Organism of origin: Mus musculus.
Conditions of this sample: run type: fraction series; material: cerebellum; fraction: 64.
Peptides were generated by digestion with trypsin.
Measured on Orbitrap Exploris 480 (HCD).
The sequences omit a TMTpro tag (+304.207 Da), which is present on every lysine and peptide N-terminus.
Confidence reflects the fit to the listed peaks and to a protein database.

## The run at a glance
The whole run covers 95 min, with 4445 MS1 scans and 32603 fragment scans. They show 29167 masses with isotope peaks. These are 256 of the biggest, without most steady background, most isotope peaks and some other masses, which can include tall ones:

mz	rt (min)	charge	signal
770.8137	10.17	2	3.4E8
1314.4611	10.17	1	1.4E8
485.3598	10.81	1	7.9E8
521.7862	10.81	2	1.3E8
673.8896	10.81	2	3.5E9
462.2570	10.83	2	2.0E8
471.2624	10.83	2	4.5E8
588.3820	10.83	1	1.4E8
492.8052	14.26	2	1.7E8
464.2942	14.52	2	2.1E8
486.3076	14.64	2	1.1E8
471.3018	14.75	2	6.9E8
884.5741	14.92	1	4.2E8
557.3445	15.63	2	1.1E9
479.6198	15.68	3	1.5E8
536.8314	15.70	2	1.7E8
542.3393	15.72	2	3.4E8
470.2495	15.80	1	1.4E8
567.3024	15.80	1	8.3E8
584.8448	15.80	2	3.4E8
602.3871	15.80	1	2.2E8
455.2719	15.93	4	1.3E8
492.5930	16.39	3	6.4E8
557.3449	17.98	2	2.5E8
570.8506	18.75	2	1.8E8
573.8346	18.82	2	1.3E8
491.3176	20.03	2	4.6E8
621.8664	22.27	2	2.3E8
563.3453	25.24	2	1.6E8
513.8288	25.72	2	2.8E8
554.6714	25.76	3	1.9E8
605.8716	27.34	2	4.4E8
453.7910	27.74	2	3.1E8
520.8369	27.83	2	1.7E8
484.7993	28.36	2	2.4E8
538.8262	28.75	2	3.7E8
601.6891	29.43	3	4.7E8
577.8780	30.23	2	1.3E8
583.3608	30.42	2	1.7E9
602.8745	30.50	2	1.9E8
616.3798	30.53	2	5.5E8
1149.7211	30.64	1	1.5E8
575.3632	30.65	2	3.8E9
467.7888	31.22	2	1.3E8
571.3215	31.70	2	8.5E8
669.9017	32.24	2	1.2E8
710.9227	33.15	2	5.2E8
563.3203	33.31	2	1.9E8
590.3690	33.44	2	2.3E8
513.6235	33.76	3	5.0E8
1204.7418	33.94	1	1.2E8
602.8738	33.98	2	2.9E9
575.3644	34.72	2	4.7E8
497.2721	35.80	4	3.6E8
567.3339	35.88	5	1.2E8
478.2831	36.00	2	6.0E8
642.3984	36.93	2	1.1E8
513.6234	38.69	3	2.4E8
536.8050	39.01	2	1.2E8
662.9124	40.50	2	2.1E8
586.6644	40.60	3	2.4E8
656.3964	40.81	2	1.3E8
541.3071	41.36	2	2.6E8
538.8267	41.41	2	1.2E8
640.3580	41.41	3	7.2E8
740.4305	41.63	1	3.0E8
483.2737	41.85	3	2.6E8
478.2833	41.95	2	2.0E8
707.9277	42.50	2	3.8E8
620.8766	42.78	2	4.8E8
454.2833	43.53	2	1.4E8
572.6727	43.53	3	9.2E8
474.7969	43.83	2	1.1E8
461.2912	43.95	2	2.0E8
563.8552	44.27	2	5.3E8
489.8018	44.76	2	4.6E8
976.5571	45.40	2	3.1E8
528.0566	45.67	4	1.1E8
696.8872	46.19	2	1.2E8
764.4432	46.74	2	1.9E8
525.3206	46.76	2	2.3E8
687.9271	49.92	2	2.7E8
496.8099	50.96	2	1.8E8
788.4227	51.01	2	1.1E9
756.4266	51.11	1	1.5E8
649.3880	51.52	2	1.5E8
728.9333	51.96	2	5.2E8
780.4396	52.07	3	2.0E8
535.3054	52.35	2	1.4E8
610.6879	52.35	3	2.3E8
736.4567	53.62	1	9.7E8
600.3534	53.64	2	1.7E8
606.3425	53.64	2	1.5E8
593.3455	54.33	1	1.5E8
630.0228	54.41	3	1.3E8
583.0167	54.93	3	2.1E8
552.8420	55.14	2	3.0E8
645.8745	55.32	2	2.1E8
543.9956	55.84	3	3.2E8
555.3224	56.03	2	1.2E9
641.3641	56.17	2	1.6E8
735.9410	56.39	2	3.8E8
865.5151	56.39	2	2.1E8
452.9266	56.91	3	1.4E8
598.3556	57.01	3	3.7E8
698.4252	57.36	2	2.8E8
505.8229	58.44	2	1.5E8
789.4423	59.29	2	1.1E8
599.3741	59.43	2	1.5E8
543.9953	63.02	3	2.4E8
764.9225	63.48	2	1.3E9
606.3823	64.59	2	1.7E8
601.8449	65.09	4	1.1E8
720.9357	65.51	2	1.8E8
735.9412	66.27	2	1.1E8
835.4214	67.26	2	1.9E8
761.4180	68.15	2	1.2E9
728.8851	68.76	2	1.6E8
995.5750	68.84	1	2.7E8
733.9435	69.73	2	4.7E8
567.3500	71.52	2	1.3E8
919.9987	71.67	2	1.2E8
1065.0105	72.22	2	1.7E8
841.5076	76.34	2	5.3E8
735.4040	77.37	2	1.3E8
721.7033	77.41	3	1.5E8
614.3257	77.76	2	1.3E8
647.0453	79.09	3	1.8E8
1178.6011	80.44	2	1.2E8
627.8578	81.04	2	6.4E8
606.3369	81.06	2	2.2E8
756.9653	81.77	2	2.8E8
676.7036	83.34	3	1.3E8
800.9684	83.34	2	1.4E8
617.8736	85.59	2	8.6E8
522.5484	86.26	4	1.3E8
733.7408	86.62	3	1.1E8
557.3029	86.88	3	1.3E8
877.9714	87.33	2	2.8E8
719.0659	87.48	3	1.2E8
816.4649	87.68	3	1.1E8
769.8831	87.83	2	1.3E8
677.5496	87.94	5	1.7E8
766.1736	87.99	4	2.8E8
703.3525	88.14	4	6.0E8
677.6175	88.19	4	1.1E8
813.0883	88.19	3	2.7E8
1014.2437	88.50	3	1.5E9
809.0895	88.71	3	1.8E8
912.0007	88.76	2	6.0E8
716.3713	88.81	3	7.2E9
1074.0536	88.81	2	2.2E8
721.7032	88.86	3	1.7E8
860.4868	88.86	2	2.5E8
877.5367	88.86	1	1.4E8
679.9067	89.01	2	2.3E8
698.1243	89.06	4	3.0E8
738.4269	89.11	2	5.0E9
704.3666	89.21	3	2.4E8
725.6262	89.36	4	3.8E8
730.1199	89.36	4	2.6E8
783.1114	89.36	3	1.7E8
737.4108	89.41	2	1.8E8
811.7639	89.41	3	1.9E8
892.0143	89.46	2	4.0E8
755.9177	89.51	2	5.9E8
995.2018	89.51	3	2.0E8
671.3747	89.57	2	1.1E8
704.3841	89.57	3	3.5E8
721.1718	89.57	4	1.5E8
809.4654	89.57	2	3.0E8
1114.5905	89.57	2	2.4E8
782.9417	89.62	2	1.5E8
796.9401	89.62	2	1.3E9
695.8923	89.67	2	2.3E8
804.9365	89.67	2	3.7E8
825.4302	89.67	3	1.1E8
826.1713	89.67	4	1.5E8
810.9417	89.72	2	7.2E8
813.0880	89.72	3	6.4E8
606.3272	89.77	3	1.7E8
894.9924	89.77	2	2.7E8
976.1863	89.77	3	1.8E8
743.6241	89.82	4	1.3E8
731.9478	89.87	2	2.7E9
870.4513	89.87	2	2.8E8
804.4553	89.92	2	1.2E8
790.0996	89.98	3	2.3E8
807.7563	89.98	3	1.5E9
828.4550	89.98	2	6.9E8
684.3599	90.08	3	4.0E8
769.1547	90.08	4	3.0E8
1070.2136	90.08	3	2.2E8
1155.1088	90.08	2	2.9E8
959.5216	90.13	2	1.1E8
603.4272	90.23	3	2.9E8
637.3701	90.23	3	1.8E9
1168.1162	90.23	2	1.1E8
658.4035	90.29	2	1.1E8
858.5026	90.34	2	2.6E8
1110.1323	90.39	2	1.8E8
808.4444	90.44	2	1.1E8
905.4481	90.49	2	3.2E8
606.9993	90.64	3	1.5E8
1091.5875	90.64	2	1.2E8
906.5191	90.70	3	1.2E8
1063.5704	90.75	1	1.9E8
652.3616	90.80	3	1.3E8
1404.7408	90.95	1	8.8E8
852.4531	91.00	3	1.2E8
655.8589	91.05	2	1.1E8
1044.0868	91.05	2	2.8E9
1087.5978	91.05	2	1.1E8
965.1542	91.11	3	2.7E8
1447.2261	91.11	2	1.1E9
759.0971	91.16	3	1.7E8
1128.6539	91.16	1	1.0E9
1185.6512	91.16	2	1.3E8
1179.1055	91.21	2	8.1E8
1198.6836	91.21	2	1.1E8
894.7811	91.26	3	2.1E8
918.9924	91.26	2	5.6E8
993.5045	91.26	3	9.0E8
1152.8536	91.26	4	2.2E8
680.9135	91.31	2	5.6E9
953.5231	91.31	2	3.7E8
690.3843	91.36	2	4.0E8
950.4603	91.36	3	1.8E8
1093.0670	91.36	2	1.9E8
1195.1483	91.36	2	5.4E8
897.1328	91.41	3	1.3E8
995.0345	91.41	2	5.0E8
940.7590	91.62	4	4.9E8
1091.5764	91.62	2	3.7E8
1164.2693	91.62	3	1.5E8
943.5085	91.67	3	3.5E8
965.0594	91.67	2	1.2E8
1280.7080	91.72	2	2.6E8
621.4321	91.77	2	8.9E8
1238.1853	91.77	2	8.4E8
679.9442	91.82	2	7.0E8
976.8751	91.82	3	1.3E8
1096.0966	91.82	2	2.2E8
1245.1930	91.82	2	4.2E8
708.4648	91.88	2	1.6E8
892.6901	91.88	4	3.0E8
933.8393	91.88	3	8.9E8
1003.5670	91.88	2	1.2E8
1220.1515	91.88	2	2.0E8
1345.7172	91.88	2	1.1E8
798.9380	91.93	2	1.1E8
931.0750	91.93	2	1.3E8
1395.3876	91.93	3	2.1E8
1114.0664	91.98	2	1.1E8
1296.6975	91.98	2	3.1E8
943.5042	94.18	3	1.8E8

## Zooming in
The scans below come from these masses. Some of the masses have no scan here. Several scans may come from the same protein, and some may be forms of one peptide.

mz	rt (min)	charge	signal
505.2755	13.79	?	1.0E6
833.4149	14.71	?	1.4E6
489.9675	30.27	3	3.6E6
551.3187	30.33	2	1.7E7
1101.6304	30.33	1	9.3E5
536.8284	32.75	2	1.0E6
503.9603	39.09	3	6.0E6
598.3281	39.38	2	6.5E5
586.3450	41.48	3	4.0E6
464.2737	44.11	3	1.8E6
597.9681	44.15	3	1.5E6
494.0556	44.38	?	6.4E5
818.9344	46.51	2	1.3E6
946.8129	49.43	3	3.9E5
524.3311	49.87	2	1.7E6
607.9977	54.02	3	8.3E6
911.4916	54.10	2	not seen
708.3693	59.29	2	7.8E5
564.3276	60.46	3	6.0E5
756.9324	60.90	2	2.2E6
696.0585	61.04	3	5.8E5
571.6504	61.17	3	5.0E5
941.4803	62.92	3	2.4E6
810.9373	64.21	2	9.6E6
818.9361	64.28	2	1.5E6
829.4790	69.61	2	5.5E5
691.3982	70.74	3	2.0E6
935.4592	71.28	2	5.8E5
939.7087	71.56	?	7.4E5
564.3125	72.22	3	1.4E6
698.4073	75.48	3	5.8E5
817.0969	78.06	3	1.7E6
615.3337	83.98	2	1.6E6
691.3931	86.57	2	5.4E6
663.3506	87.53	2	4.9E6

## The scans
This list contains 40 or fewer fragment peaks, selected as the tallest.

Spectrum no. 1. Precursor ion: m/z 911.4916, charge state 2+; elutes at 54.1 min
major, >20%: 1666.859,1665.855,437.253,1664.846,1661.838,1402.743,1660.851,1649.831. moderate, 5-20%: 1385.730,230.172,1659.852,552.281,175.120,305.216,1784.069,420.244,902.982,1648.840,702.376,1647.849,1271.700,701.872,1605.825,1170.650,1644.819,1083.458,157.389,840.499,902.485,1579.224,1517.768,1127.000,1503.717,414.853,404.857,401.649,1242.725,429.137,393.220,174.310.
Match: DMTGKEDVYR (99%)
Protein: Coatomer subunit gamma-2 (Copg2, Q9QXK3)
Fragment assignments: 175.120 [y(1)+] | 305.216 [tag ion] | 420.244 [b(1)+] | 437.253 [y(3)+] | 552.281 [y(4)+] | 701.872 [y(9)++] | 702.376 [y(9)++ isotope] | 902.485 [precursor-H2O++] | 902.982 [precursor-NH3++] | 1170.650 [y(7)+] | 1271.700 [y(8)+] | 1385.730 [b(7)+] | 1402.743 [y(9)+] | 1647.849 [b(9)+] | 1648.840 [b(9)+ isotope] | 1649.831 [b(9)+ 2nd isotope]

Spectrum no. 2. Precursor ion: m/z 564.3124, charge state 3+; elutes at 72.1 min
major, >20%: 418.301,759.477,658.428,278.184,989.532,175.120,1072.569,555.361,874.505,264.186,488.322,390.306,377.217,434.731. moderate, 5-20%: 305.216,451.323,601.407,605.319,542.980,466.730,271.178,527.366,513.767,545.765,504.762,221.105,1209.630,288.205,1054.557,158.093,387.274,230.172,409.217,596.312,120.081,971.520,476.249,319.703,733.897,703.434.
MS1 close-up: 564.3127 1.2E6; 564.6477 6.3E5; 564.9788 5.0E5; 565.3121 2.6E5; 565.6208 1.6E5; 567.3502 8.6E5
Match: IHM(+15.99)DDTGLTVLR (99%)
Protein: Protein unc-13 homolog A (Unc13a, Q4KUS2)
Fragment assignments: 158.093 [y(1)-NH3+] | 175.120 [y(1)+] | 271.178 [y(2)-NH3+] | 278.184 [b(2)++] | 288.205 [y(2)+] | 305.216 [tag ion] | 387.274 [y(3)+] | 390.306 [a(1)+] | 409.217 [b(4)++] | 418.301 [b(1)+] | 466.730 [b(5)++] | 488.322 [y(4)+] | 527.366 [a(2)+] | 542.980 [precursor-CH4SO+++] | 545.765 [b(7)++] | 555.361 [b(2)+] | 601.407 [y(5)+] | 658.428 [y(6)+] | 759.477 [y(7)+] | 874.505 [y(8)+] | 971.520 [y(9)-H2O+] | 989.532 [y(9)+] | 1072.569 [y(10)-CH4SO+] | 1209.630 [y(11)-CH4SO+]

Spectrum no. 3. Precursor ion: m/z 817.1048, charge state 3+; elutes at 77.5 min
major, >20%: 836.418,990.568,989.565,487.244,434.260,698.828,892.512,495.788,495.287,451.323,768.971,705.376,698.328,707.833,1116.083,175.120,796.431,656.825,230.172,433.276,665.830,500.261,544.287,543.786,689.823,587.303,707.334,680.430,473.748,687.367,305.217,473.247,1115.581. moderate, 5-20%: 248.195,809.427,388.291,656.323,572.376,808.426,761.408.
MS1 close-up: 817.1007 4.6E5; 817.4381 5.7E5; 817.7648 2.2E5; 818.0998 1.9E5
Match: EPSSMHISSSLPPDTQK (99%)
Protein: E3 ubiquitin-protein ligase HUWE1 (Huwe1, Q7TMY8)
Fragment assignments: 305.217 [tag ion] | 434.260 [b(1)+] | 451.323 [y(1)+] | 487.244 [b(6)++] | 495.287 [y(6)++] | 495.788 [y(6)++ isotope] | 543.786 [b(7)++] | 544.287 [b(7)++ isotope] | 587.303 [b(8)++] | 680.430 [y(3)+] | 687.367 [b(4)-H2O+] | 705.376 [b(4)+] | 808.426 [a(5)+] | 836.418 [b(5)+] | 892.512 [y(5)+] | 989.565 [y(6)+] | 990.568 [y(6)+ isotope]

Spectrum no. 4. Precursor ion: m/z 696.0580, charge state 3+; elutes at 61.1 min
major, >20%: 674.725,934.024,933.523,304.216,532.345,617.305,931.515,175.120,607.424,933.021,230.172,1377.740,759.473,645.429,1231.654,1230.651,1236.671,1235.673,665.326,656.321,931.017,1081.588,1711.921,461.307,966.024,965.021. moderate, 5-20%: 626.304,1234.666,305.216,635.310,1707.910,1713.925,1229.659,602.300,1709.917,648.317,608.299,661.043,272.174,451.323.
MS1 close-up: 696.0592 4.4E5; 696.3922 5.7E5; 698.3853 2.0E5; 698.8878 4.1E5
Match: GVAINM(+15.99)VTEEDKR (99%)
Protein: Eukaryotic initiation factor 4A-I (Eif4a1, P60843)
Fragment assignments: 175.120 [y(1)+] | 304.216 [y(2)++] | 305.216 [tag ion] | 461.307 [b(2)+] | 532.345 [b(3)+] | 607.424 [y(2)+] | 645.429 [b(4)+] | 674.725 [precursor-CH4SO+++] | 759.473 [b(5)+] | 1081.588 [y(6)+] | 1235.673 [b(9)+] | 1236.671 [b(9)+ isotope] | 1377.740 [y(9)-CH4SO+] | 1707.910 [y(12)-NH3+]

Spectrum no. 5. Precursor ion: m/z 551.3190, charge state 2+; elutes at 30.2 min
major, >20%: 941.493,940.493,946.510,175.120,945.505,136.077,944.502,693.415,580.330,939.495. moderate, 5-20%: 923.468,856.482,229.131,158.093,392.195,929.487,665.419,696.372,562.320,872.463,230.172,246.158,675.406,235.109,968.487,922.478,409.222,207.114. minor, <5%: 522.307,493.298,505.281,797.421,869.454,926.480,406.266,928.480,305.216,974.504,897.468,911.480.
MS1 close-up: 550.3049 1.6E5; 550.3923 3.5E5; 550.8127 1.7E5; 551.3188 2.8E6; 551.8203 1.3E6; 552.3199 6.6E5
Match: TSSIYAR (99%)
Protein: Structural maintenance of chromosomes protein 1A (Smc1a, Q9CU62)
Fragment assignments: 136.077 [immonium Y] | 158.093 [y(1)-NH3+] | 175.120 [y(1)+] | 229.131 [y(2)-NH3+] | 246.158 [y(2)+] | 305.216 [tag ion] | 392.195 [y(3)-NH3+] | 406.266 [b(1)+] | 409.222 [y(3)+] | 493.298 [b(2)+] | 505.281 [y(4)-NH3+] | 522.307 [y(4)+] | 562.320 [b(3)-H2O+] | 580.330 [b(3)+] | 665.419 [a(4)+] | 675.406 [b(4)-H2O+] | 693.415 [b(4)+] | 696.372 [y(6)+] | 856.482 [b(5)+]

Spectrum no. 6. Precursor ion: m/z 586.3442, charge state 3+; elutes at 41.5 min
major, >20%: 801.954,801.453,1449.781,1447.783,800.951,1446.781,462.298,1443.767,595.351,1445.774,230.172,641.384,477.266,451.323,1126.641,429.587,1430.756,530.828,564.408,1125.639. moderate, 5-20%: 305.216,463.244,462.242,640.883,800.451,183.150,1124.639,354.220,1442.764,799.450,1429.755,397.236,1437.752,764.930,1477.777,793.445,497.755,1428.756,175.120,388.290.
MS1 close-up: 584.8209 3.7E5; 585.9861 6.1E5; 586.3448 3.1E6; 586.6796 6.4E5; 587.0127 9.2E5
Match: GDSGTRDTVLK (90%)
Protein: E3 ubiquitin-protein ligase HUWE1 (Huwe1, Q7TMY8)
Fragment assignments: 305.216 [tag ion] | 451.323 [y(1)+] | 477.266 [b(2)+] | 564.408 [y(2)+] | 640.883 [y(9)++]

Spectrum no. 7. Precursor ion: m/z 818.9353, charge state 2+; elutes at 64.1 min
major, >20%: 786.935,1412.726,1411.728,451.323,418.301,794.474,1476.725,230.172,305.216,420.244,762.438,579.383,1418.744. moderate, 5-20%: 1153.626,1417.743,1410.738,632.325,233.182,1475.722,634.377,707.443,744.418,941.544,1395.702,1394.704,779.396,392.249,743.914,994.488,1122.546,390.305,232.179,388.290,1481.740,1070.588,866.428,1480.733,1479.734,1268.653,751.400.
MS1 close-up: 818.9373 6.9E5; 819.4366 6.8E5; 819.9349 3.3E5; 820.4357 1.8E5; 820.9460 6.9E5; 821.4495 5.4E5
Match: DM(+15.99)EFSQQK (99%)
Protein: SURP and G-patch domain-containing protein 2 (Sugp2, Q8CH09)
Fragment assignments: 305.216 [tag ion] | 392.249 [a(1)+] | 420.244 [b(1)+] | 451.323 [y(1)+] | 579.383 [y(2)+] | 632.325 [b(3)-CH4SO+] | 707.443 [y(3)+] | 779.396 [b(4)-CH4SO+] | 786.935 [precursor-CH4SO++] | 794.474 [y(4)+] | 866.428 [b(5)-CH4SO+] | 941.544 [y(5)+] | 994.488 [b(6)-CH4SO+] | 1070.588 [y(6)+] | 1122.546 [b(7)-CH4SO+] | 1153.626 [y(7)-CH4SO+]

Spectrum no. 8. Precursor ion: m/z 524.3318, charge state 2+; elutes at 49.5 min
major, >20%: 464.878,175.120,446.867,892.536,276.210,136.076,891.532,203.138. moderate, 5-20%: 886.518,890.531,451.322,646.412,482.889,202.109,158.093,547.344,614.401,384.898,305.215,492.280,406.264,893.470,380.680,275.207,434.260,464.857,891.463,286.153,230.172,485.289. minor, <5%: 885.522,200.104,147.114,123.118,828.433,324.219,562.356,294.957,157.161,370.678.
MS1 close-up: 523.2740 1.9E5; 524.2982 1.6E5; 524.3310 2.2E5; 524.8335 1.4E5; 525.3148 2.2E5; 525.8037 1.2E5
Match: ELVVGAR (95%)
Protein: Semaphorin-5A (Sema5a, Q62217)
Fragment assignments: 158.093 [y(1)-NH3+] | 175.120 [y(1)+] | 286.153 [y(3)-NH3+] | 305.215 [tag ion] | 406.264 [a(1)+] | 434.260 [b(1)+] | 547.344 [b(2)+] | 614.401 [y(6)+] | 646.412 [b(3)+]

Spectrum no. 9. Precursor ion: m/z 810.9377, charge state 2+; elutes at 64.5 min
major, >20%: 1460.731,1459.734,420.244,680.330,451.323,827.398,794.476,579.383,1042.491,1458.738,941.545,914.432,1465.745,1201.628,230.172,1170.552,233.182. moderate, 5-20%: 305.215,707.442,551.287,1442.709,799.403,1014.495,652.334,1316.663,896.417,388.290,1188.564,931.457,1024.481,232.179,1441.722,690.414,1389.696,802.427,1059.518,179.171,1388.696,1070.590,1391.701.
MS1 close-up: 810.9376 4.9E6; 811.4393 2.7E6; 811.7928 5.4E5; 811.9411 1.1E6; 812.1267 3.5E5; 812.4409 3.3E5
Compared with scan 7, this peptide measures about 16.00 Da lighter. The peaks in common include scan 7's b(1)+, y(1)+, y(2)+, y(3)+, y(4)+, y(5)+ and y(6)+.
Match: DMEFSQQK (99%)
Protein: SURP and G-patch domain-containing protein 2 (Sugp2, Q8CH09)
Fragment assignments: 305.215 [tag ion] | 420.244 [b(1)+] | 451.323 [y(1)+] | 551.287 [b(2)+] | 579.383 [y(2)+] | 652.334 [a(3)+] | 680.330 [b(3)+] | 690.414 [y(3)-NH3+] | 707.442 [y(3)+] | 794.476 [y(4)+] | 799.403 [a(4)+] | 802.427 [precursor-NH3++] | 827.398 [b(4)+] | 896.417 [b(5)-H2O+] | 914.432 [b(5)+] | 941.545 [y(5)+] | 1014.495 [a(6)+] | 1024.481 [b(6)-H2O+] | 1042.491 [b(6)+] | 1070.590 [y(6)+] | 1170.552 [b(7)+] | 1201.628 [y(7)+]

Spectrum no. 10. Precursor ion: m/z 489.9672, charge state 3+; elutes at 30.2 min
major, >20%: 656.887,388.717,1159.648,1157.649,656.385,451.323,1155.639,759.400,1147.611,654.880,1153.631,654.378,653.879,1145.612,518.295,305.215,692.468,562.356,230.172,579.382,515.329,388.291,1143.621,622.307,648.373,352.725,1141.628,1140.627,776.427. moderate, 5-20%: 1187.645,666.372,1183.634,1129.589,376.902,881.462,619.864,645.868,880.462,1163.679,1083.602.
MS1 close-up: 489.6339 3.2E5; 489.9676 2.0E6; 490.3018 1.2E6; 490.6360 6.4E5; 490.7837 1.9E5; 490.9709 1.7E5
Match: AREDLQK (90%)
Protein: Protein arginine N-methyltransferase 3 (Prmt3, Q922H1)
Fragment assignments: 305.215 [tag ion] | 388.717 [b(4)++] | 451.323 [y(1)+] | 515.329 [b(2)-NH3+] | 562.356 [y(2)-NH3+] | 579.382 [y(2)+] | 692.468 [y(3)+] | 759.400 [b(4)-NH3+] | 776.427 [b(4)+]

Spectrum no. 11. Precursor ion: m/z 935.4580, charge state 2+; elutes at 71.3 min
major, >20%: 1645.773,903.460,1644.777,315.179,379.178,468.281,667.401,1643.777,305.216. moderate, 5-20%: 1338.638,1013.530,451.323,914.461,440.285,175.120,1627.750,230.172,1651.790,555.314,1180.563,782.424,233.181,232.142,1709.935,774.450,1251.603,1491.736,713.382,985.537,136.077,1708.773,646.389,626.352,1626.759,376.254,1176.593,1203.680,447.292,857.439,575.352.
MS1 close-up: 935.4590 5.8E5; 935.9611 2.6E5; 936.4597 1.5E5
Match: YSASGSGVYSLDM(+15.99)GR (99%)
Protein: SURP and G-patch domain-containing protein 2 (Sugp2, Q8CH09)
Fragment assignments: 136.077 [immonium Y] | 175.120 [y(1)+] | 232.142 [y(2)+] | 305.216 [tag ion] | 315.179 [y(3)-CH4SO+] | 379.178 [y(3)+] | 440.285 [a(1)+] | 468.281 [b(1)+] | 555.314 [b(2)+] | 626.352 [b(3)+] | 713.382 [b(4)+] | 857.439 [b(6)+] | 903.460 [precursor-CH4SO++] | 914.461 [b(7)+] | 985.537 [a(8)+] | 1013.530 [b(8)+] | 1176.593 [b(9)+] | 1180.563 [y(12)-CH4SO+] | 1251.603 [y(13)-CH4SO+] | 1338.638 [y(14)-CH4SO+] | 1491.736 [b(12)+]

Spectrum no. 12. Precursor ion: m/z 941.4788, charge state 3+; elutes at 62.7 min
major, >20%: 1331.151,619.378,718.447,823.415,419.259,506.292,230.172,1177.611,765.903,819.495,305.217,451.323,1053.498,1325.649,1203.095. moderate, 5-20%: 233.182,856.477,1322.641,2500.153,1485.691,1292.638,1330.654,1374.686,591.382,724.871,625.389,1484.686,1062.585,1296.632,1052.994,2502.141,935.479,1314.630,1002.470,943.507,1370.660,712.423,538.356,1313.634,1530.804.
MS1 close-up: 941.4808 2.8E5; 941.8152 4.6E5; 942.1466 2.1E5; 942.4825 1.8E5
Match: NSLVTGGEDDRMSVNSGSSSSK (99%)
Protein: Cohesin subunit SA-1 (Stag1, Q9D3E6)
Fragment assignments: 305.217 [tag ion] | 419.259 [b(1)+] | 451.323 [y(1)+] | 506.292 [b(2)+] | 538.356 [y(2)+] | 591.382 [a(3)+] | 619.378 [b(3)+] | 625.389 [y(3)+] | 712.423 [y(4)+] | 718.447 [b(4)+] | 724.871 [b(11)++] | 765.903 [y(12)++] | 819.495 [b(5)+] | 823.415 [y(13)++] | 856.477 [y(6)+] | 935.479 [precursor-H2O+++] | 943.507 [y(7)+] | 1002.470 [y(17)++] | 1052.994 [y(18)++] | 1053.498 [y(18)++ isotope] | 1062.585 [b(8)+] | 1177.611 [b(9)+] | 1292.638 [b(10)+] | 1374.686 [y(11)+] | 1530.804 [y(12)+]

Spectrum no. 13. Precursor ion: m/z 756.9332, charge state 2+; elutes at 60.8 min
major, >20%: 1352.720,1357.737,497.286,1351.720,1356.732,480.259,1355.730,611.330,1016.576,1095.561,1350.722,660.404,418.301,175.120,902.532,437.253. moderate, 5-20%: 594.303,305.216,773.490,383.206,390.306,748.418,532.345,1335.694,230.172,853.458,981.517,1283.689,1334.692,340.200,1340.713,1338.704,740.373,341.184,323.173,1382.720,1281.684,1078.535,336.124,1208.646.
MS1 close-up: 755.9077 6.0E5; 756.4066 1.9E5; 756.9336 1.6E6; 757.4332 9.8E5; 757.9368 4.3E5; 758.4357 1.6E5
Match: LNQLENPPQR (99%)
Protein: Actin-associated protein FAM107A (Fam107a, Q78TU8)
Fragment assignments: 175.120 [y(1)+] | 305.216 [tag ion] | 323.173 [internal PPQ] | 383.206 [y(3)-NH3+] | 390.306 [a(1)+] | 418.301 [b(1)+] | 480.259 [y(4)-NH3+] | 497.286 [y(4)+] | 532.345 [b(2)+] | 594.303 [y(5)-NH3+] | 611.330 [y(5)+] | 660.404 [b(3)+] | 740.373 [y(6)+] | 748.418 [precursor-NH3++] | 773.490 [b(4)+] | 853.458 [y(7)+] | 902.532 [b(5)+] | 981.517 [y(8)+] | 1016.576 [b(6)+] | 1078.535 [y(9)-NH3+] | 1095.561 [y(9)+]

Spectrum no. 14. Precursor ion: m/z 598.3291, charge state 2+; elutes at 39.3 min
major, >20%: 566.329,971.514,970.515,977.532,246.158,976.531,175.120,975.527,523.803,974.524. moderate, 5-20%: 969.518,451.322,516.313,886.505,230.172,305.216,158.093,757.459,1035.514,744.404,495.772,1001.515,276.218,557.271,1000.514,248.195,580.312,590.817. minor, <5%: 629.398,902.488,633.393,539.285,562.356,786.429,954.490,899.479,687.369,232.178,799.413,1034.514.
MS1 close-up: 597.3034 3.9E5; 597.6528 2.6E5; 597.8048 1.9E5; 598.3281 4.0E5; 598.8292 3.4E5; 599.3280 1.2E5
Match: M(+15.99)QLQEAR (90%)
Protein: Protein unc-13 homolog A (Unc13a, Q4KUS2)
Fragment assignments: 158.093 [y(1)-NH3+] | 175.120 [y(1)+] | 246.158 [y(2)+] | 305.216 [tag ion] | 516.313 [b(2)-CH4SO+] | 566.329 [precursor-CH4SO++] | 580.312 [b(2)+] | 629.398 [b(3)-CH4SO+] | 744.404 [y(6)+]

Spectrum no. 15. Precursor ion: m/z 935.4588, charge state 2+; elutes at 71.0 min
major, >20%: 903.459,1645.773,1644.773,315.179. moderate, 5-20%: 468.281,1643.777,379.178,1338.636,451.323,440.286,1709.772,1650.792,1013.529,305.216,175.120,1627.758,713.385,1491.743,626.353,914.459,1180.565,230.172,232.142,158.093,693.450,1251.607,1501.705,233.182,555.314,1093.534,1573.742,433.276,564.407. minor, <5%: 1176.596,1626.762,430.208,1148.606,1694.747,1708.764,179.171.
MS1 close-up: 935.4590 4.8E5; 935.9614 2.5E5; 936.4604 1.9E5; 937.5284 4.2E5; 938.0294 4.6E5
Same precursor as scan 11 and at about the same time. Recurring here: that scan's b(4)+, b(7)+, b(8)+, b(9)+, b(12)+, y(1)+, y(2)+ and y(3)+.
Match: YSASGSGVYSLDM(+15.99)GR (99%)
Protein: SURP and G-patch domain-containing protein 2 (Sugp2, Q8CH09)
Fragment assignments: 158.093 [y(1)-NH3+] | 175.120 [y(1)+] | 232.142 [y(2)+] | 305.216 [tag ion] | 315.179 [y(3)-CH4SO+] | 379.178 [y(3)+] | 430.208 [y(4)-CH4SO+] | 440.286 [a(1)+] | 468.281 [b(1)+] | 555.314 [b(2)+] | 626.353 [b(3)+] | 713.385 [b(4)+] | 903.459 [precursor-CH4SO++] | 914.459 [b(7)+] | 1013.529 [b(8)+] | 1093.534 [y(11)-CH4SO+] | 1148.606 [a(9)+] | 1176.596 [b(9)+] | 1180.565 [y(12)-CH4SO+] | 1251.607 [y(13)-CH4SO+] | 1338.636 [y(14)-CH4SO+] | 1491.743 [b(12)+]

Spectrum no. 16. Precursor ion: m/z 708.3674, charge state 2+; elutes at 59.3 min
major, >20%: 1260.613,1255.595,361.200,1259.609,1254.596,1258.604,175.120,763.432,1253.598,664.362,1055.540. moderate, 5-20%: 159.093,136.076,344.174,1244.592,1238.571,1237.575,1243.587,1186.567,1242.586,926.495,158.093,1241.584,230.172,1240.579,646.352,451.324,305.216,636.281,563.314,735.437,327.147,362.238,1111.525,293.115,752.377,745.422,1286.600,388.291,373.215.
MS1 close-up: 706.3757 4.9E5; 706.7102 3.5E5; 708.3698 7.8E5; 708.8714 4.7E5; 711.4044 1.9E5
Match: GNSTVYEWR (99%)
Protein: CDK5 regulatory subunit-associated protein 3 (Cdk5rap3, Q99LM2)
Fragment assignments: 136.076 [immonium Y] | 158.093 [y(1)-NH3+] | 159.093 [immonium W] | 175.120 [y(1)+] | 305.216 [tag ion] | 344.174 [y(2)-NH3+] | 361.200 [y(2)+] | 362.238 [b(1)+] | 563.314 [b(3)+] | 636.281 [y(4)-NH3+] | 646.352 [b(4)-H2O+] | 664.362 [b(4)+] | 735.437 [a(5)+] | 745.422 [b(5)-H2O+] | 752.377 [y(5)+] | 763.432 [b(5)+] | 926.495 [b(6)+] | 1055.540 [b(7)+]

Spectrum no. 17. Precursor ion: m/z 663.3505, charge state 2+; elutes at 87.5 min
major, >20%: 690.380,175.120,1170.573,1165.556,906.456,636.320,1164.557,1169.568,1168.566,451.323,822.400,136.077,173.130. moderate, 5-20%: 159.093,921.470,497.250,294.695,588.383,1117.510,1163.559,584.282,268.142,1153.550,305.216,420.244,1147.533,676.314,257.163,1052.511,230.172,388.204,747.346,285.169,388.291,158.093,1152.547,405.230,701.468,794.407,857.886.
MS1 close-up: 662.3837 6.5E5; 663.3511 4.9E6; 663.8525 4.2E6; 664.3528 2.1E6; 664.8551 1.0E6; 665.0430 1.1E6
Match: DTDWVMVR (99%)
Protein: Phosphatidylinositol 4-kinase type 2-alpha (Pi4k2a, Q2TBE6)
Fragment assignments: 158.093 [y(1)-NH3+] | 159.093 [immonium W] | 175.120 [y(1)+] | 257.163 [y(2)-NH3+] | 305.216 [tag ion] | 388.204 [y(3)-NH3+] | 405.230 [y(3)+] | 420.244 [b(1)+] | 636.320 [b(3)+] | 690.380 [y(5)+] | 794.407 [a(4)+] | 822.400 [b(4)+] | 906.456 [y(7)+] | 921.470 [b(5)+] | 1052.511 [b(6)+]

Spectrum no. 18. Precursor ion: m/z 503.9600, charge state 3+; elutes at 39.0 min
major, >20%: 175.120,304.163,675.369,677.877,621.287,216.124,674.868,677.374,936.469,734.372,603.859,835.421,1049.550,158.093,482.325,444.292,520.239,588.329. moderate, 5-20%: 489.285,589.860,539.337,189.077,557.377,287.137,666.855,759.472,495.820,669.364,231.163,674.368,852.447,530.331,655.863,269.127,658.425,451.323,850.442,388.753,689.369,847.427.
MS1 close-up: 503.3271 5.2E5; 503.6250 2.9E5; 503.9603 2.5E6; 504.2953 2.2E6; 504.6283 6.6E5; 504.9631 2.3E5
Match: RITTLTSEER (99%)
Protein: Actin-associated protein FAM107A (Fam107a, Q78TU8)
Fragment assignments: 158.093 [y(1)-NH3+] | 175.120 [y(1)+] | 231.163 [b(1)++] | 287.137 [y(2)-NH3+] | 304.163 [y(2)+] | 388.753 [b(4)++] | 495.820 [b(6)++] | 520.239 [y(4)+] | 530.331 [b(7)-H2O++] | 539.337 [b(7)++] | 557.377 [b(2)-NH3+] | 603.859 [b(8)++] | 621.287 [y(5)+] | 658.425 [b(3)-NH3+] | 734.372 [y(6)+] | 759.472 [b(4)-NH3+] | 835.421 [y(7)+] | 936.469 [y(8)+] | 1049.550 [y(9)+]

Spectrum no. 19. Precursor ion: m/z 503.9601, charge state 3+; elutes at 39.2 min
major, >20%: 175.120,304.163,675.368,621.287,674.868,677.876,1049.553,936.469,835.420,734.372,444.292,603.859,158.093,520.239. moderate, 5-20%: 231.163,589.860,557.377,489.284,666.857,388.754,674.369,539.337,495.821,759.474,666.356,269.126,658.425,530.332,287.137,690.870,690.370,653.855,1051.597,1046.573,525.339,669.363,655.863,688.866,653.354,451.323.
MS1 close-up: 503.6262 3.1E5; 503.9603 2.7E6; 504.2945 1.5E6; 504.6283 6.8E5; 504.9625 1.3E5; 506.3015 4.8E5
Same precursor as scan 18 and at about the same time. Recurring here: that scan's y(1)+, y(2)+, y(4)+, y(5)+, y(6)+, y(7)+, y(8)+ and y(9)+.
Match: RITTLTSEER (99%)
Protein: Actin-associated protein FAM107A (Fam107a, Q78TU8)
Fragment assignments: 158.093 [y(1)-NH3+] | 175.120 [y(1)+] | 231.163 [b(1)++] | 287.137 [y(2)-NH3+] | 304.163 [y(2)+] | 388.754 [b(4)++] | 495.821 [b(6)++] | 520.239 [y(4)+] | 530.332 [b(7)-H2O++] | 539.337 [b(7)++] | 557.377 [b(2)-NH3+] | 603.859 [b(8)++] | 621.287 [y(5)+] | 658.425 [b(3)-NH3+] | 734.372 [y(6)+] | 759.474 [b(4)-NH3+] | 835.420 [y(7)+] | 936.469 [y(8)+] | 1049.553 [y(9)+]

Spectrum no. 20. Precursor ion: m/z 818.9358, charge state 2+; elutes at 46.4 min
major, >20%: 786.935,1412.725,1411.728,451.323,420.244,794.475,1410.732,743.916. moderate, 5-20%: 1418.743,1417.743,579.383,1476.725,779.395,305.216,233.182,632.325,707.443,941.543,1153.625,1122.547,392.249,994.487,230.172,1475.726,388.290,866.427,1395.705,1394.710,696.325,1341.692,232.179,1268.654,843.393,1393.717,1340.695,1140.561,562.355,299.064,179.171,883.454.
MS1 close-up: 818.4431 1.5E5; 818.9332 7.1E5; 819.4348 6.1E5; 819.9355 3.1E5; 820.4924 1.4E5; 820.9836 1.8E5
Same precursor as scan 7, but 18 min earlier. The peaks in common include that scan's b(1)+, y(1)+, y(2)+, y(3)+, y(4)+ and y(5)+.
Match: DM(+15.99)EFSQQK (99%)
Protein: SURP and G-patch domain-containing protein 2 (Sugp2, Q8CH09)
Fragment assignments: 305.216 [tag ion] | 392.249 [a(1)+] | 420.244 [b(1)+] | 451.323 [y(1)+] | 562.355 [y(2)-NH3+] | 579.383 [y(2)+] | 632.325 [b(3)-CH4SO+] | 696.325 [b(3)+] | 707.443 [y(3)+] | 779.395 [b(4)-CH4SO+] | 786.935 [precursor-CH4SO++] | 794.475 [y(4)+] | 843.393 [b(4)+] | 866.427 [b(5)-CH4SO+] | 941.543 [y(5)+] | 994.487 [b(6)-CH4SO+] | 1122.547 [b(7)-CH4SO+] | 1153.625 [y(7)-CH4SO+]

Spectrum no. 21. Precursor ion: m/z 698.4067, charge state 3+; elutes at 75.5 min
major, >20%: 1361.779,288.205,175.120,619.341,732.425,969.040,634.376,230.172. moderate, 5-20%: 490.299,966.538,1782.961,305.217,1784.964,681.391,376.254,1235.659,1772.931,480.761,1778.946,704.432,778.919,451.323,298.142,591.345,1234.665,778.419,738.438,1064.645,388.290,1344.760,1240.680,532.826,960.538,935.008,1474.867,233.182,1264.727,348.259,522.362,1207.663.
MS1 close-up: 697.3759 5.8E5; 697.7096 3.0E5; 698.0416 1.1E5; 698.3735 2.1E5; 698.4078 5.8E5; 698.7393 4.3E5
Match: ANELPAELTKNER (99%)
Protein: Ankyrin repeat domain 29 (Ankrd29, D3YVV3)
Fragment assignments: 175.120 [y(1)+] | 298.142 [internal PAE] | 305.217 [tag ion] | 348.259 [a(1)+] | 376.254 [b(1)+] | 490.299 [b(2)+] | 532.826 [y(6)++] | 591.345 [a(3)+] | 619.341 [b(3)+] | 681.391 [y(9)++] | 704.432 [a(4)+] | 732.425 [b(4)+] | 1064.645 [y(6)+] | 1264.727 [y(8)+] | 1344.760 [y(9)-NH3+] | 1361.779 [y(9)+] | 1474.867 [y(10)+]

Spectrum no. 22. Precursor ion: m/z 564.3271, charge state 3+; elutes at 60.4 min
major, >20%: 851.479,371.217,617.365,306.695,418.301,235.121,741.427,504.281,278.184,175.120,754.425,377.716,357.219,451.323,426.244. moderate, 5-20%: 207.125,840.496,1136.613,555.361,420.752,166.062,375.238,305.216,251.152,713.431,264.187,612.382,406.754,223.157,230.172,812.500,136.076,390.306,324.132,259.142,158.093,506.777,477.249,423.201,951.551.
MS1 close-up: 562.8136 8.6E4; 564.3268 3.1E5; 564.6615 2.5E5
Match: LHGEVPHIEVTR (99%)
Protein: RAB11-binding protein RELCH (Relch, Q148V7)
Fragment assignments: 158.093 [y(1)-NH3+] | 175.120 [y(1)+] | 207.125 [internal PH-CO] | 223.157 [internal HI-CO] | 235.121 [internal PH] | 251.152 [internal HI] | 259.142 [y(2)-NH3+] | 278.184 [b(2)++] | 305.216 [tag ion] | 306.695 [b(3)++] | 324.132 [internal HGE] | 371.217 [b(4)++] | 375.238 [y(3)+] | 377.716 [y(6)++] | 390.306 [a(1)+] | 418.301 [b(1)+] | 420.752 [b(5)++] | 423.201 [internal HGEV] | 426.244 [y(7)++] | 477.249 [internal PHIE] | 504.281 [y(4)+] | 555.361 [b(2)+] | 612.382 [b(3)+] | 617.365 [y(5)+] | 713.431 [a(4)+] | 741.427 [b(4)+] | 754.425 [y(6)+] | 812.500 [a(5)+] | 840.496 [b(5)+] | 851.479 [y(7)+] | 1136.613 [y(10)+]

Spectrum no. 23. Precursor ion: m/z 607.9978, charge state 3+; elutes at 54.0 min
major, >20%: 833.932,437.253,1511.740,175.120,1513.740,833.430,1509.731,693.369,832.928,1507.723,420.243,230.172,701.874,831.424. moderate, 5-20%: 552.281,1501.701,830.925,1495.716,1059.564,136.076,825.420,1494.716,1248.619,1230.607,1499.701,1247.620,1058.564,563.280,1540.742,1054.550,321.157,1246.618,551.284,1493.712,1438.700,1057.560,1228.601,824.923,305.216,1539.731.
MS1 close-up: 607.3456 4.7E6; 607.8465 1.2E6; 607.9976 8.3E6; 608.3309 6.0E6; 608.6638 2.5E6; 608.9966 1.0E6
The same neutral mass as scan 1, at another charge and at about the same time. Recurring here: scan 1's b(1)+, y(1)+, y(3)+, y(4)+ and y(9)++.
Match: DMTGKEDVYR (99%)
Protein: Coatomer subunit gamma-2 (Copg2, Q9QXK3)
Fragment assignments: 136.076 [immonium Y] | 175.120 [y(1)+] | 305.216 [tag ion] | 321.157 [y(2)-NH3+] | 420.243 [b(1)+] | 437.253 [y(3)+] | 551.284 [b(2)+] | 552.281 [y(4)+] | 693.369 [b(7)++] | 701.874 [y(9)++]

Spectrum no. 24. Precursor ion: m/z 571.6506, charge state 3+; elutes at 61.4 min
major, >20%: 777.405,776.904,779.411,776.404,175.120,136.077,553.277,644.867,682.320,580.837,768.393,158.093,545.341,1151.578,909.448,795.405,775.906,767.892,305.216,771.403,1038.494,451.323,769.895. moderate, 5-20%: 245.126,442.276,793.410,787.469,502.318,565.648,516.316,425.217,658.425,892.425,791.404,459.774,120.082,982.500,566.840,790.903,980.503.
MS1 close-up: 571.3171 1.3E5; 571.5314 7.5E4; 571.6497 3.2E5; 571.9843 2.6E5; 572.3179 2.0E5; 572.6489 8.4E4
Match: TRLENLEQYSR (99%)
Protein: Neuronal pentraxin-1 (Nptx1, Q62443)
Fragment assignments: 136.077 [immonium Y] | 158.093 [y(1)-NH3+] | 175.120 [y(1)+] | 245.126 [y(2)-NH3+] | 305.216 [tag ion] | 425.217 [y(3)+] | 459.774 [b(5)++] | 516.316 [b(6)++] | 545.341 [b(2)-NH3+] | 553.277 [y(4)+] | 565.648 [precursor-H2O+++] | 580.837 [b(7)++] | 644.867 [b(8)++] | 658.425 [b(3)-NH3+] | 682.320 [y(5)+] | 787.469 [b(4)-NH3+] | 795.405 [y(6)+] | 892.425 [y(7)-NH3+] | 909.448 [y(7)+] | 1038.494 [y(8)+] | 1151.578 [y(9)+]

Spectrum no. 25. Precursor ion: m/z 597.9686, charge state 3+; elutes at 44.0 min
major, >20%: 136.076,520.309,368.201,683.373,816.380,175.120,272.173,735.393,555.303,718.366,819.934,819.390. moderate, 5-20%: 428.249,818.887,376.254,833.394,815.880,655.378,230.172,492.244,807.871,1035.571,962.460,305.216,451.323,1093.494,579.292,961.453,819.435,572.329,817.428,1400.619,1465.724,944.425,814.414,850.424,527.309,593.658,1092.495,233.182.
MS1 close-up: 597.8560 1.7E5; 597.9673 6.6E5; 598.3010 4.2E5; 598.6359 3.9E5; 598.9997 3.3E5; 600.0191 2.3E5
Match: AGSYMQDYGSRPR (99%)
Protein: Huntingtin-associated protein 1 (Hap1, O35668)
Fragment assignments: 136.076 [immonium Y] | 175.120 [y(1)+] | 272.173 [y(2)+] | 305.216 [tag ion] | 368.201 [y(6)++] | 376.254 [b(1)+] | 520.309 [b(3)+] | 555.303 [y(5)-NH3+] | 572.329 [y(5)+] | 655.378 [a(4)+] | 683.373 [b(4)+] | 718.366 [y(6)-NH3+] | 735.393 [y(6)+] | 814.414 [b(5)+] | 833.394 [y(7)-NH3+] | 850.424 [y(7)+] | 961.453 [y(8)-NH3+] | 962.460 [y(8)-NH3+ isotope] | 1092.495 [y(9)-NH3+] | 1093.494 [y(9)-NH3+ isotope]

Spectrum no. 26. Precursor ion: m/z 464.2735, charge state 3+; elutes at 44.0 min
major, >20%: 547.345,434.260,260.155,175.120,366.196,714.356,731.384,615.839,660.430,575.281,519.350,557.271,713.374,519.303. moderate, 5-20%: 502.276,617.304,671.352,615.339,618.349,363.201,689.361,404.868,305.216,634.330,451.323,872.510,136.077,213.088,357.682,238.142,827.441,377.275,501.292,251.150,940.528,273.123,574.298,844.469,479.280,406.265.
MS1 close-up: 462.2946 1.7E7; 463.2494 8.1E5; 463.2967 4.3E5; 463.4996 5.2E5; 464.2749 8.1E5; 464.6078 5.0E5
Match: ELLPDTSRR (99%)
Protein: Nuclear cap-binding protein subunit 3 (Ncbp3, Q8BZR9)
Fragment assignments: 175.120 [y(1)+] | 213.088 [internal PD] | 251.150 [y(4)-H2O++] | 260.155 [y(4)++] | 305.216 [tag ion] | 357.682 [y(6)-NH3++] | 366.196 [y(6)++] | 406.265 [a(1)+] | 434.260 [b(1)+] | 479.280 [y(8)++] | 501.292 [y(4)-H2O+] | 502.276 [y(4)-NH3+] | 519.303 [y(4)+] | 519.350 [a(2)+] | 547.345 [b(2)+] | 557.271 [internal PDTSR] | 617.304 [y(5)-NH3+] | 634.330 [y(5)+] | 660.430 [b(3)+] | 713.374 [y(6)-H2O+] | 714.356 [y(6)-NH3+] | 731.384 [y(6)+] | 827.441 [y(7)-NH3+] | 844.469 [y(7)+] | 872.510 [b(5)+] | 940.528 [y(8)-NH3+]

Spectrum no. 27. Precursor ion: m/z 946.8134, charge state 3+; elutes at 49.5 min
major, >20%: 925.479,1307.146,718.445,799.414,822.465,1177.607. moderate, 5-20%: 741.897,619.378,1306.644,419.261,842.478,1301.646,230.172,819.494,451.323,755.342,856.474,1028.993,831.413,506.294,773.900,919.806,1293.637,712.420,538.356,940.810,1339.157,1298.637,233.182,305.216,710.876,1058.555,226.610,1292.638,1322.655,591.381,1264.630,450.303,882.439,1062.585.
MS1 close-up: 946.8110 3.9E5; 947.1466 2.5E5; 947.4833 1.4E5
Compared with scan 12, the neutral mass is about 16.00 Da heavier. The peaks in common include that scan's b(5)+, b(8)+, b(9)+, b(10)+, y(1)+, y(2)+, y(4)+ and y(6)+. Moved by the same mass, divided by the ion's charge: scan 12's y(12)++ to 773.900, y(13)++ to 831.413.
Match: NSLVTGGEDDRM(+15.99)SVNSGSSSSK (99%)
Protein: Cohesin subunit SA-1 (Stag1, Q9D3E6)
Fragment assignments: 305.216 [tag ion] | 419.261 [b(1)+] | 451.323 [y(1)+] | 506.294 [b(2)+] | 538.356 [y(2)+] | 591.381 [a(3)+] | 619.378 [b(3)+] | 712.420 [y(4)+] | 718.445 [b(4)+] | 741.897 [y(12)-CH4SO++] | 773.900 [y(12)++] | 799.414 [y(13)-CH4SO++] | 819.494 [b(5)+] | 831.413 [y(13)++] | 856.474 [y(6)+] | 882.439 [b(14)-H2O++] | 925.479 [precursor-CH4SO+++] | 940.810 [precursor-H2O+++] | 1062.585 [b(8)+] | 1177.607 [b(9)+] | 1292.638 [b(10)+] | 1293.637 [b(10)+ isotope]

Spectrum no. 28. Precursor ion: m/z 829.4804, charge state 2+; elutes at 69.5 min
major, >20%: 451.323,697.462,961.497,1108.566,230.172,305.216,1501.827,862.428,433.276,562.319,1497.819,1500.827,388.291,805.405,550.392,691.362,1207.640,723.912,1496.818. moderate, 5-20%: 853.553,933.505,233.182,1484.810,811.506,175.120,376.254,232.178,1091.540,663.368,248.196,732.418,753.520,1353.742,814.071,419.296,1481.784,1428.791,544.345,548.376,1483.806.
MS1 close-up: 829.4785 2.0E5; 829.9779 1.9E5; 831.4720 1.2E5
Match: QEENGVFVK (99%)
Protein: tRNA (guanine(27)-N(2))-dimethyltransferase (Trmt1l, A2RSY6)
Fragment assignments: 305.216 [tag ion] | 433.276 [b(1)+] | 451.323 [y(1)+] | 550.392 [y(2)+] | 562.319 [b(2)+] | 663.368 [a(3)+] | 691.362 [b(3)+] | 697.462 [y(3)+] | 805.405 [b(4)+] | 853.553 [y(5)+] | 862.428 [b(5)+] | 933.505 [a(6)+] | 961.497 [b(6)+] | 1091.540 [b(7)-NH3+] | 1108.566 [b(7)+] | 1207.640 [b(8)+]

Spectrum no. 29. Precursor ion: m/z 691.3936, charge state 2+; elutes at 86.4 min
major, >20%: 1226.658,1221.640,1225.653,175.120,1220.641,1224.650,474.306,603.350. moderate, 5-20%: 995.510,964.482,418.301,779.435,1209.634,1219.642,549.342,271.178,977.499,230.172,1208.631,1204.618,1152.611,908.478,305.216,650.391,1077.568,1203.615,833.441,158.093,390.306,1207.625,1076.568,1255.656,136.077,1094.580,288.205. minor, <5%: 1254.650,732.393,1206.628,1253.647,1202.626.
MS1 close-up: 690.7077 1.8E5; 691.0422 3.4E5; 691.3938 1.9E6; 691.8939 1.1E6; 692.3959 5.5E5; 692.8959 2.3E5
Match: LMTEESVIR (99%)
Protein: Ethylmalonyl-CoA decarboxylase (Echdc1, Q9D9V3)
Fragment assignments: 158.093 [y(1)-NH3+] | 175.120 [y(1)+] | 271.178 [y(2)-NH3+] | 288.205 [y(2)+] | 305.216 [tag ion] | 390.306 [a(1)+] | 418.301 [b(1)+] | 474.306 [y(4)+] | 549.342 [b(2)+] | 603.350 [y(5)+] | 650.391 [b(3)+] | 732.393 [y(6)+] | 779.435 [b(4)+] | 833.441 [y(7)+] | 908.478 [b(5)+] | 964.482 [y(8)+] | 977.499 [b(6)-H2O+] | 995.510 [b(6)+] | 1076.568 [b(7)-H2O+] | 1077.568 [b(7)-H2O+ isotope] | 1094.580 [b(7)+]

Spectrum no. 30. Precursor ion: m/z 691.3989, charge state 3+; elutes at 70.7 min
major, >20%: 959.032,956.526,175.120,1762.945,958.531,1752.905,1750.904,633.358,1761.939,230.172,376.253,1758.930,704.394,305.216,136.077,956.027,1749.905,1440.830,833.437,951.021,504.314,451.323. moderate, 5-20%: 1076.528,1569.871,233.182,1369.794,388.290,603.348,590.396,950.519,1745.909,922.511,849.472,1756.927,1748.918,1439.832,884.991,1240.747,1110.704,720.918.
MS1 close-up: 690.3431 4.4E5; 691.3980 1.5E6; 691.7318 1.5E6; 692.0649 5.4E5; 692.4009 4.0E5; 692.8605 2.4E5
Match: AQEAEENYLIKR (99%)
Protein: Ecotropic viral integration site 5 (Evi5, E9PWR7)
Fragment assignments: 136.077 [immonium Y] | 175.120 [y(1)+] | 305.216 [tag ion] | 376.253 [b(1)+] | 504.314 [b(2)+] | 590.396 [y(2)-NH3+] | 633.358 [b(3)+] | 704.394 [b(4)+] | 833.437 [b(5)+] | 1076.528 [b(7)+] | 1110.704 [y(6)+] | 1439.832 [y(9)+] | 1440.830 [y(9)+ isotope]

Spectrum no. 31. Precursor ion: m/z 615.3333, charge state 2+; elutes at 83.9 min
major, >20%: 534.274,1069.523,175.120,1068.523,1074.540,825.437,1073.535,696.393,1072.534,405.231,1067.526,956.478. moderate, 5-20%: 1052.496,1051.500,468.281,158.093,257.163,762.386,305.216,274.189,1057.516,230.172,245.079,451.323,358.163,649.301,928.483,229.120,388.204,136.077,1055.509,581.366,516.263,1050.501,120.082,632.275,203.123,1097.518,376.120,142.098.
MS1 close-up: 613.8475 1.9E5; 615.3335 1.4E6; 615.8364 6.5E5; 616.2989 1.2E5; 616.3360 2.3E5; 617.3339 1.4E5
Match: YLDEMVR (99%)
Protein: Trimethylguanosine synthase (Tgs1, Q923W1)
Fragment assignments: 136.077 [immonium Y] | 158.093 [y(1)-NH3+] | 175.120 [y(1)+] | 229.120 [internal LD] | 245.079 [internal DE] | 257.163 [y(2)-NH3+] | 274.189 [y(2)+] | 305.216 [tag ion] | 358.163 [internal LDE] | 376.120 [internal DEM] | 388.204 [y(3)-NH3+] | 405.231 [y(3)+] | 468.281 [b(1)+] | 516.263 [y(4)-H2O+] | 534.274 [y(4)+] | 581.366 [b(2)+] | 632.275 [y(5)-NH3+] | 649.301 [y(5)+] | 696.393 [b(3)+] | 762.386 [y(6)+] | 825.437 [b(4)+] | 928.483 [a(5)+] | 956.478 [b(5)+]

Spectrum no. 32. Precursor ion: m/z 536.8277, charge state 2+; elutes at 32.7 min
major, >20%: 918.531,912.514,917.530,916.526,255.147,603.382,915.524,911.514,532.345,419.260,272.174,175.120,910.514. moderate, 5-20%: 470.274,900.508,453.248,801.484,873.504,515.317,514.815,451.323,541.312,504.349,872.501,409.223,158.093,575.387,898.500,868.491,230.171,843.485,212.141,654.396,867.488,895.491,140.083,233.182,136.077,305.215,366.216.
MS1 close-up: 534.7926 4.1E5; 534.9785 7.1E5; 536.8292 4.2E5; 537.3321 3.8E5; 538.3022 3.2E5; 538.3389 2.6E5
Match: NLAPTPR (98%)
Protein: Interferon regulatory factor 2-binding protein 1 (Irf2bp1, Q8R3Y8)
Fragment assignments: 158.093 [y(1)-NH3+] | 175.120 [y(1)+] | 255.147 [y(2)-NH3+] | 272.174 [y(2)+] | 305.215 [tag ion] | 419.260 [b(1)+] | 453.248 [y(4)-NH3+] | 470.274 [y(4)+] | 504.349 [a(2)+] | 515.317 [b(2)-NH3+] | 532.345 [b(2)+] | 541.312 [y(5)+] | 575.387 [a(3)+] | 603.382 [b(3)+] | 654.396 [y(6)+] | 801.484 [b(5)+]

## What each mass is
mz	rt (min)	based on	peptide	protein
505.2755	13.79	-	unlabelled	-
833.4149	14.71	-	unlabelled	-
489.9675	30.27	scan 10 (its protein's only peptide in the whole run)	AREDLQK	Prmt3 (rests on one peptide)
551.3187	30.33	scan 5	TSSIYAR	Smc1a
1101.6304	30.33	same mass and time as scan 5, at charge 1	TSSIYAR	Smc1a
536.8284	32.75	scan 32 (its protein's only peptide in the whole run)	NLAPTPR	Irf2bp1 (rests on one peptide)
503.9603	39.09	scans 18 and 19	RITTLTSEER	Fam107a
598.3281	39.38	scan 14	M(+15.99)QLQEAR	Unc13a
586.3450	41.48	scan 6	GDSGTRDTVLK	Huwe1
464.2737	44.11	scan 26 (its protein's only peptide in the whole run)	ELLPDTSRR	Ncbp3 (rests on one peptide)
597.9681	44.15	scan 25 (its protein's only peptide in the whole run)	AGSYMQDYGSRPR	Hap1 (rests on one peptide)
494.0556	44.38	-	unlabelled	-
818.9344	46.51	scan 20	DM(+15.99)EFSQQK	Sugp2
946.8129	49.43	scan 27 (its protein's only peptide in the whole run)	NSLVTGGEDDRM(+15.99)SVNSGSSSSK	Stag1 (rests on one peptide)
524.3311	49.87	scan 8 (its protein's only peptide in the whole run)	ELVVGAR	Sema5a (rests on one peptide)
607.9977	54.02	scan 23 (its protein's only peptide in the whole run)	DMTGKEDVYR	Copg2 (rests on one peptide)
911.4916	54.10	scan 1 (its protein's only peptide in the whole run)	DMTGKEDVYR	Copg2 (rests on one peptide)
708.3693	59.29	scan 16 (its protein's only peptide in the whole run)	GNSTVYEWR	Cdk5rap3 (rests on one peptide)
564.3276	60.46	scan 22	LHGEVPHIEVTR	Relch
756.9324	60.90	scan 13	LNQLENPPQR	Fam107a
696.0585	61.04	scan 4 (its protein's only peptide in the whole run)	GVAINM(+15.99)VTEEDKR	Eif4a1 (rests on one peptide)
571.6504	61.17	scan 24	TRLENLEQYSR	Nptx1
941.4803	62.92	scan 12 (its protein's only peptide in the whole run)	NSLVTGGEDDRMSVNSGSSSSK	Stag1 (rests on one peptide)
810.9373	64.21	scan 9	DMEFSQQK	Sugp2
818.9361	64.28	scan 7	DM(+15.99)EFSQQK	Sugp2
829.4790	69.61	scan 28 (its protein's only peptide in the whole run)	QEENGVFVK	Trmt1l (rests on one peptide)
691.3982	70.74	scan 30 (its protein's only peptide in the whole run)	AQEAEENYLIKR	Evi5 (rests on one peptide)
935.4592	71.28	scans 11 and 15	YSASGSGVYSLDM(+15.99)GR	Sugp2
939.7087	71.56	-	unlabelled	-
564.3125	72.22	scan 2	IHM(+15.99)DDTGLTVLR	Unc13a
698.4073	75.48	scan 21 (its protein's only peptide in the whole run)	ANELPAELTKNER	Ankrd29 (rests on one peptide)
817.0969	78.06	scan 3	EPSSMHISSSLPPDTQK	Huwe1
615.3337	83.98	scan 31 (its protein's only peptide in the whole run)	YLDEMVR	Tgs1 (rests on one peptide)
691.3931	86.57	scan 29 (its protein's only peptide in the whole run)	LMTEESVIR	Echdc1 (rests on one peptide)
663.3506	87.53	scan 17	DTDWVMVR	Pi4k2a

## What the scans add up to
- Scans 2 and 14: 2 peptides of Protein unc-13 homolog A (Unc13a, Q4KUS2). These scans cover residues 469-475 and 1668-1679 of its 1712 residues.
- Scans 3 and 6: 2 peptides of E3 ubiquitin-protein ligase HUWE1 (Huwe1, Q7TMY8). These scans cover residues 3612-3622 and 3941-3957 of its 4377 residues.
- Scans 7, 9, 11, 15 and 20: 2 peptides of SURP and G-patch domain-containing protein 2 (Sugp2, Q8CH09). These scans cover residues 60-74 and 986-993 of its 1067 residues.
- Scans 13, 18 and 19: 2 peptides of Actin-associated protein FAM107A (Fam107a, Q78TU8). These scans cover residues 107-116 and 133-142 of its 144 residues.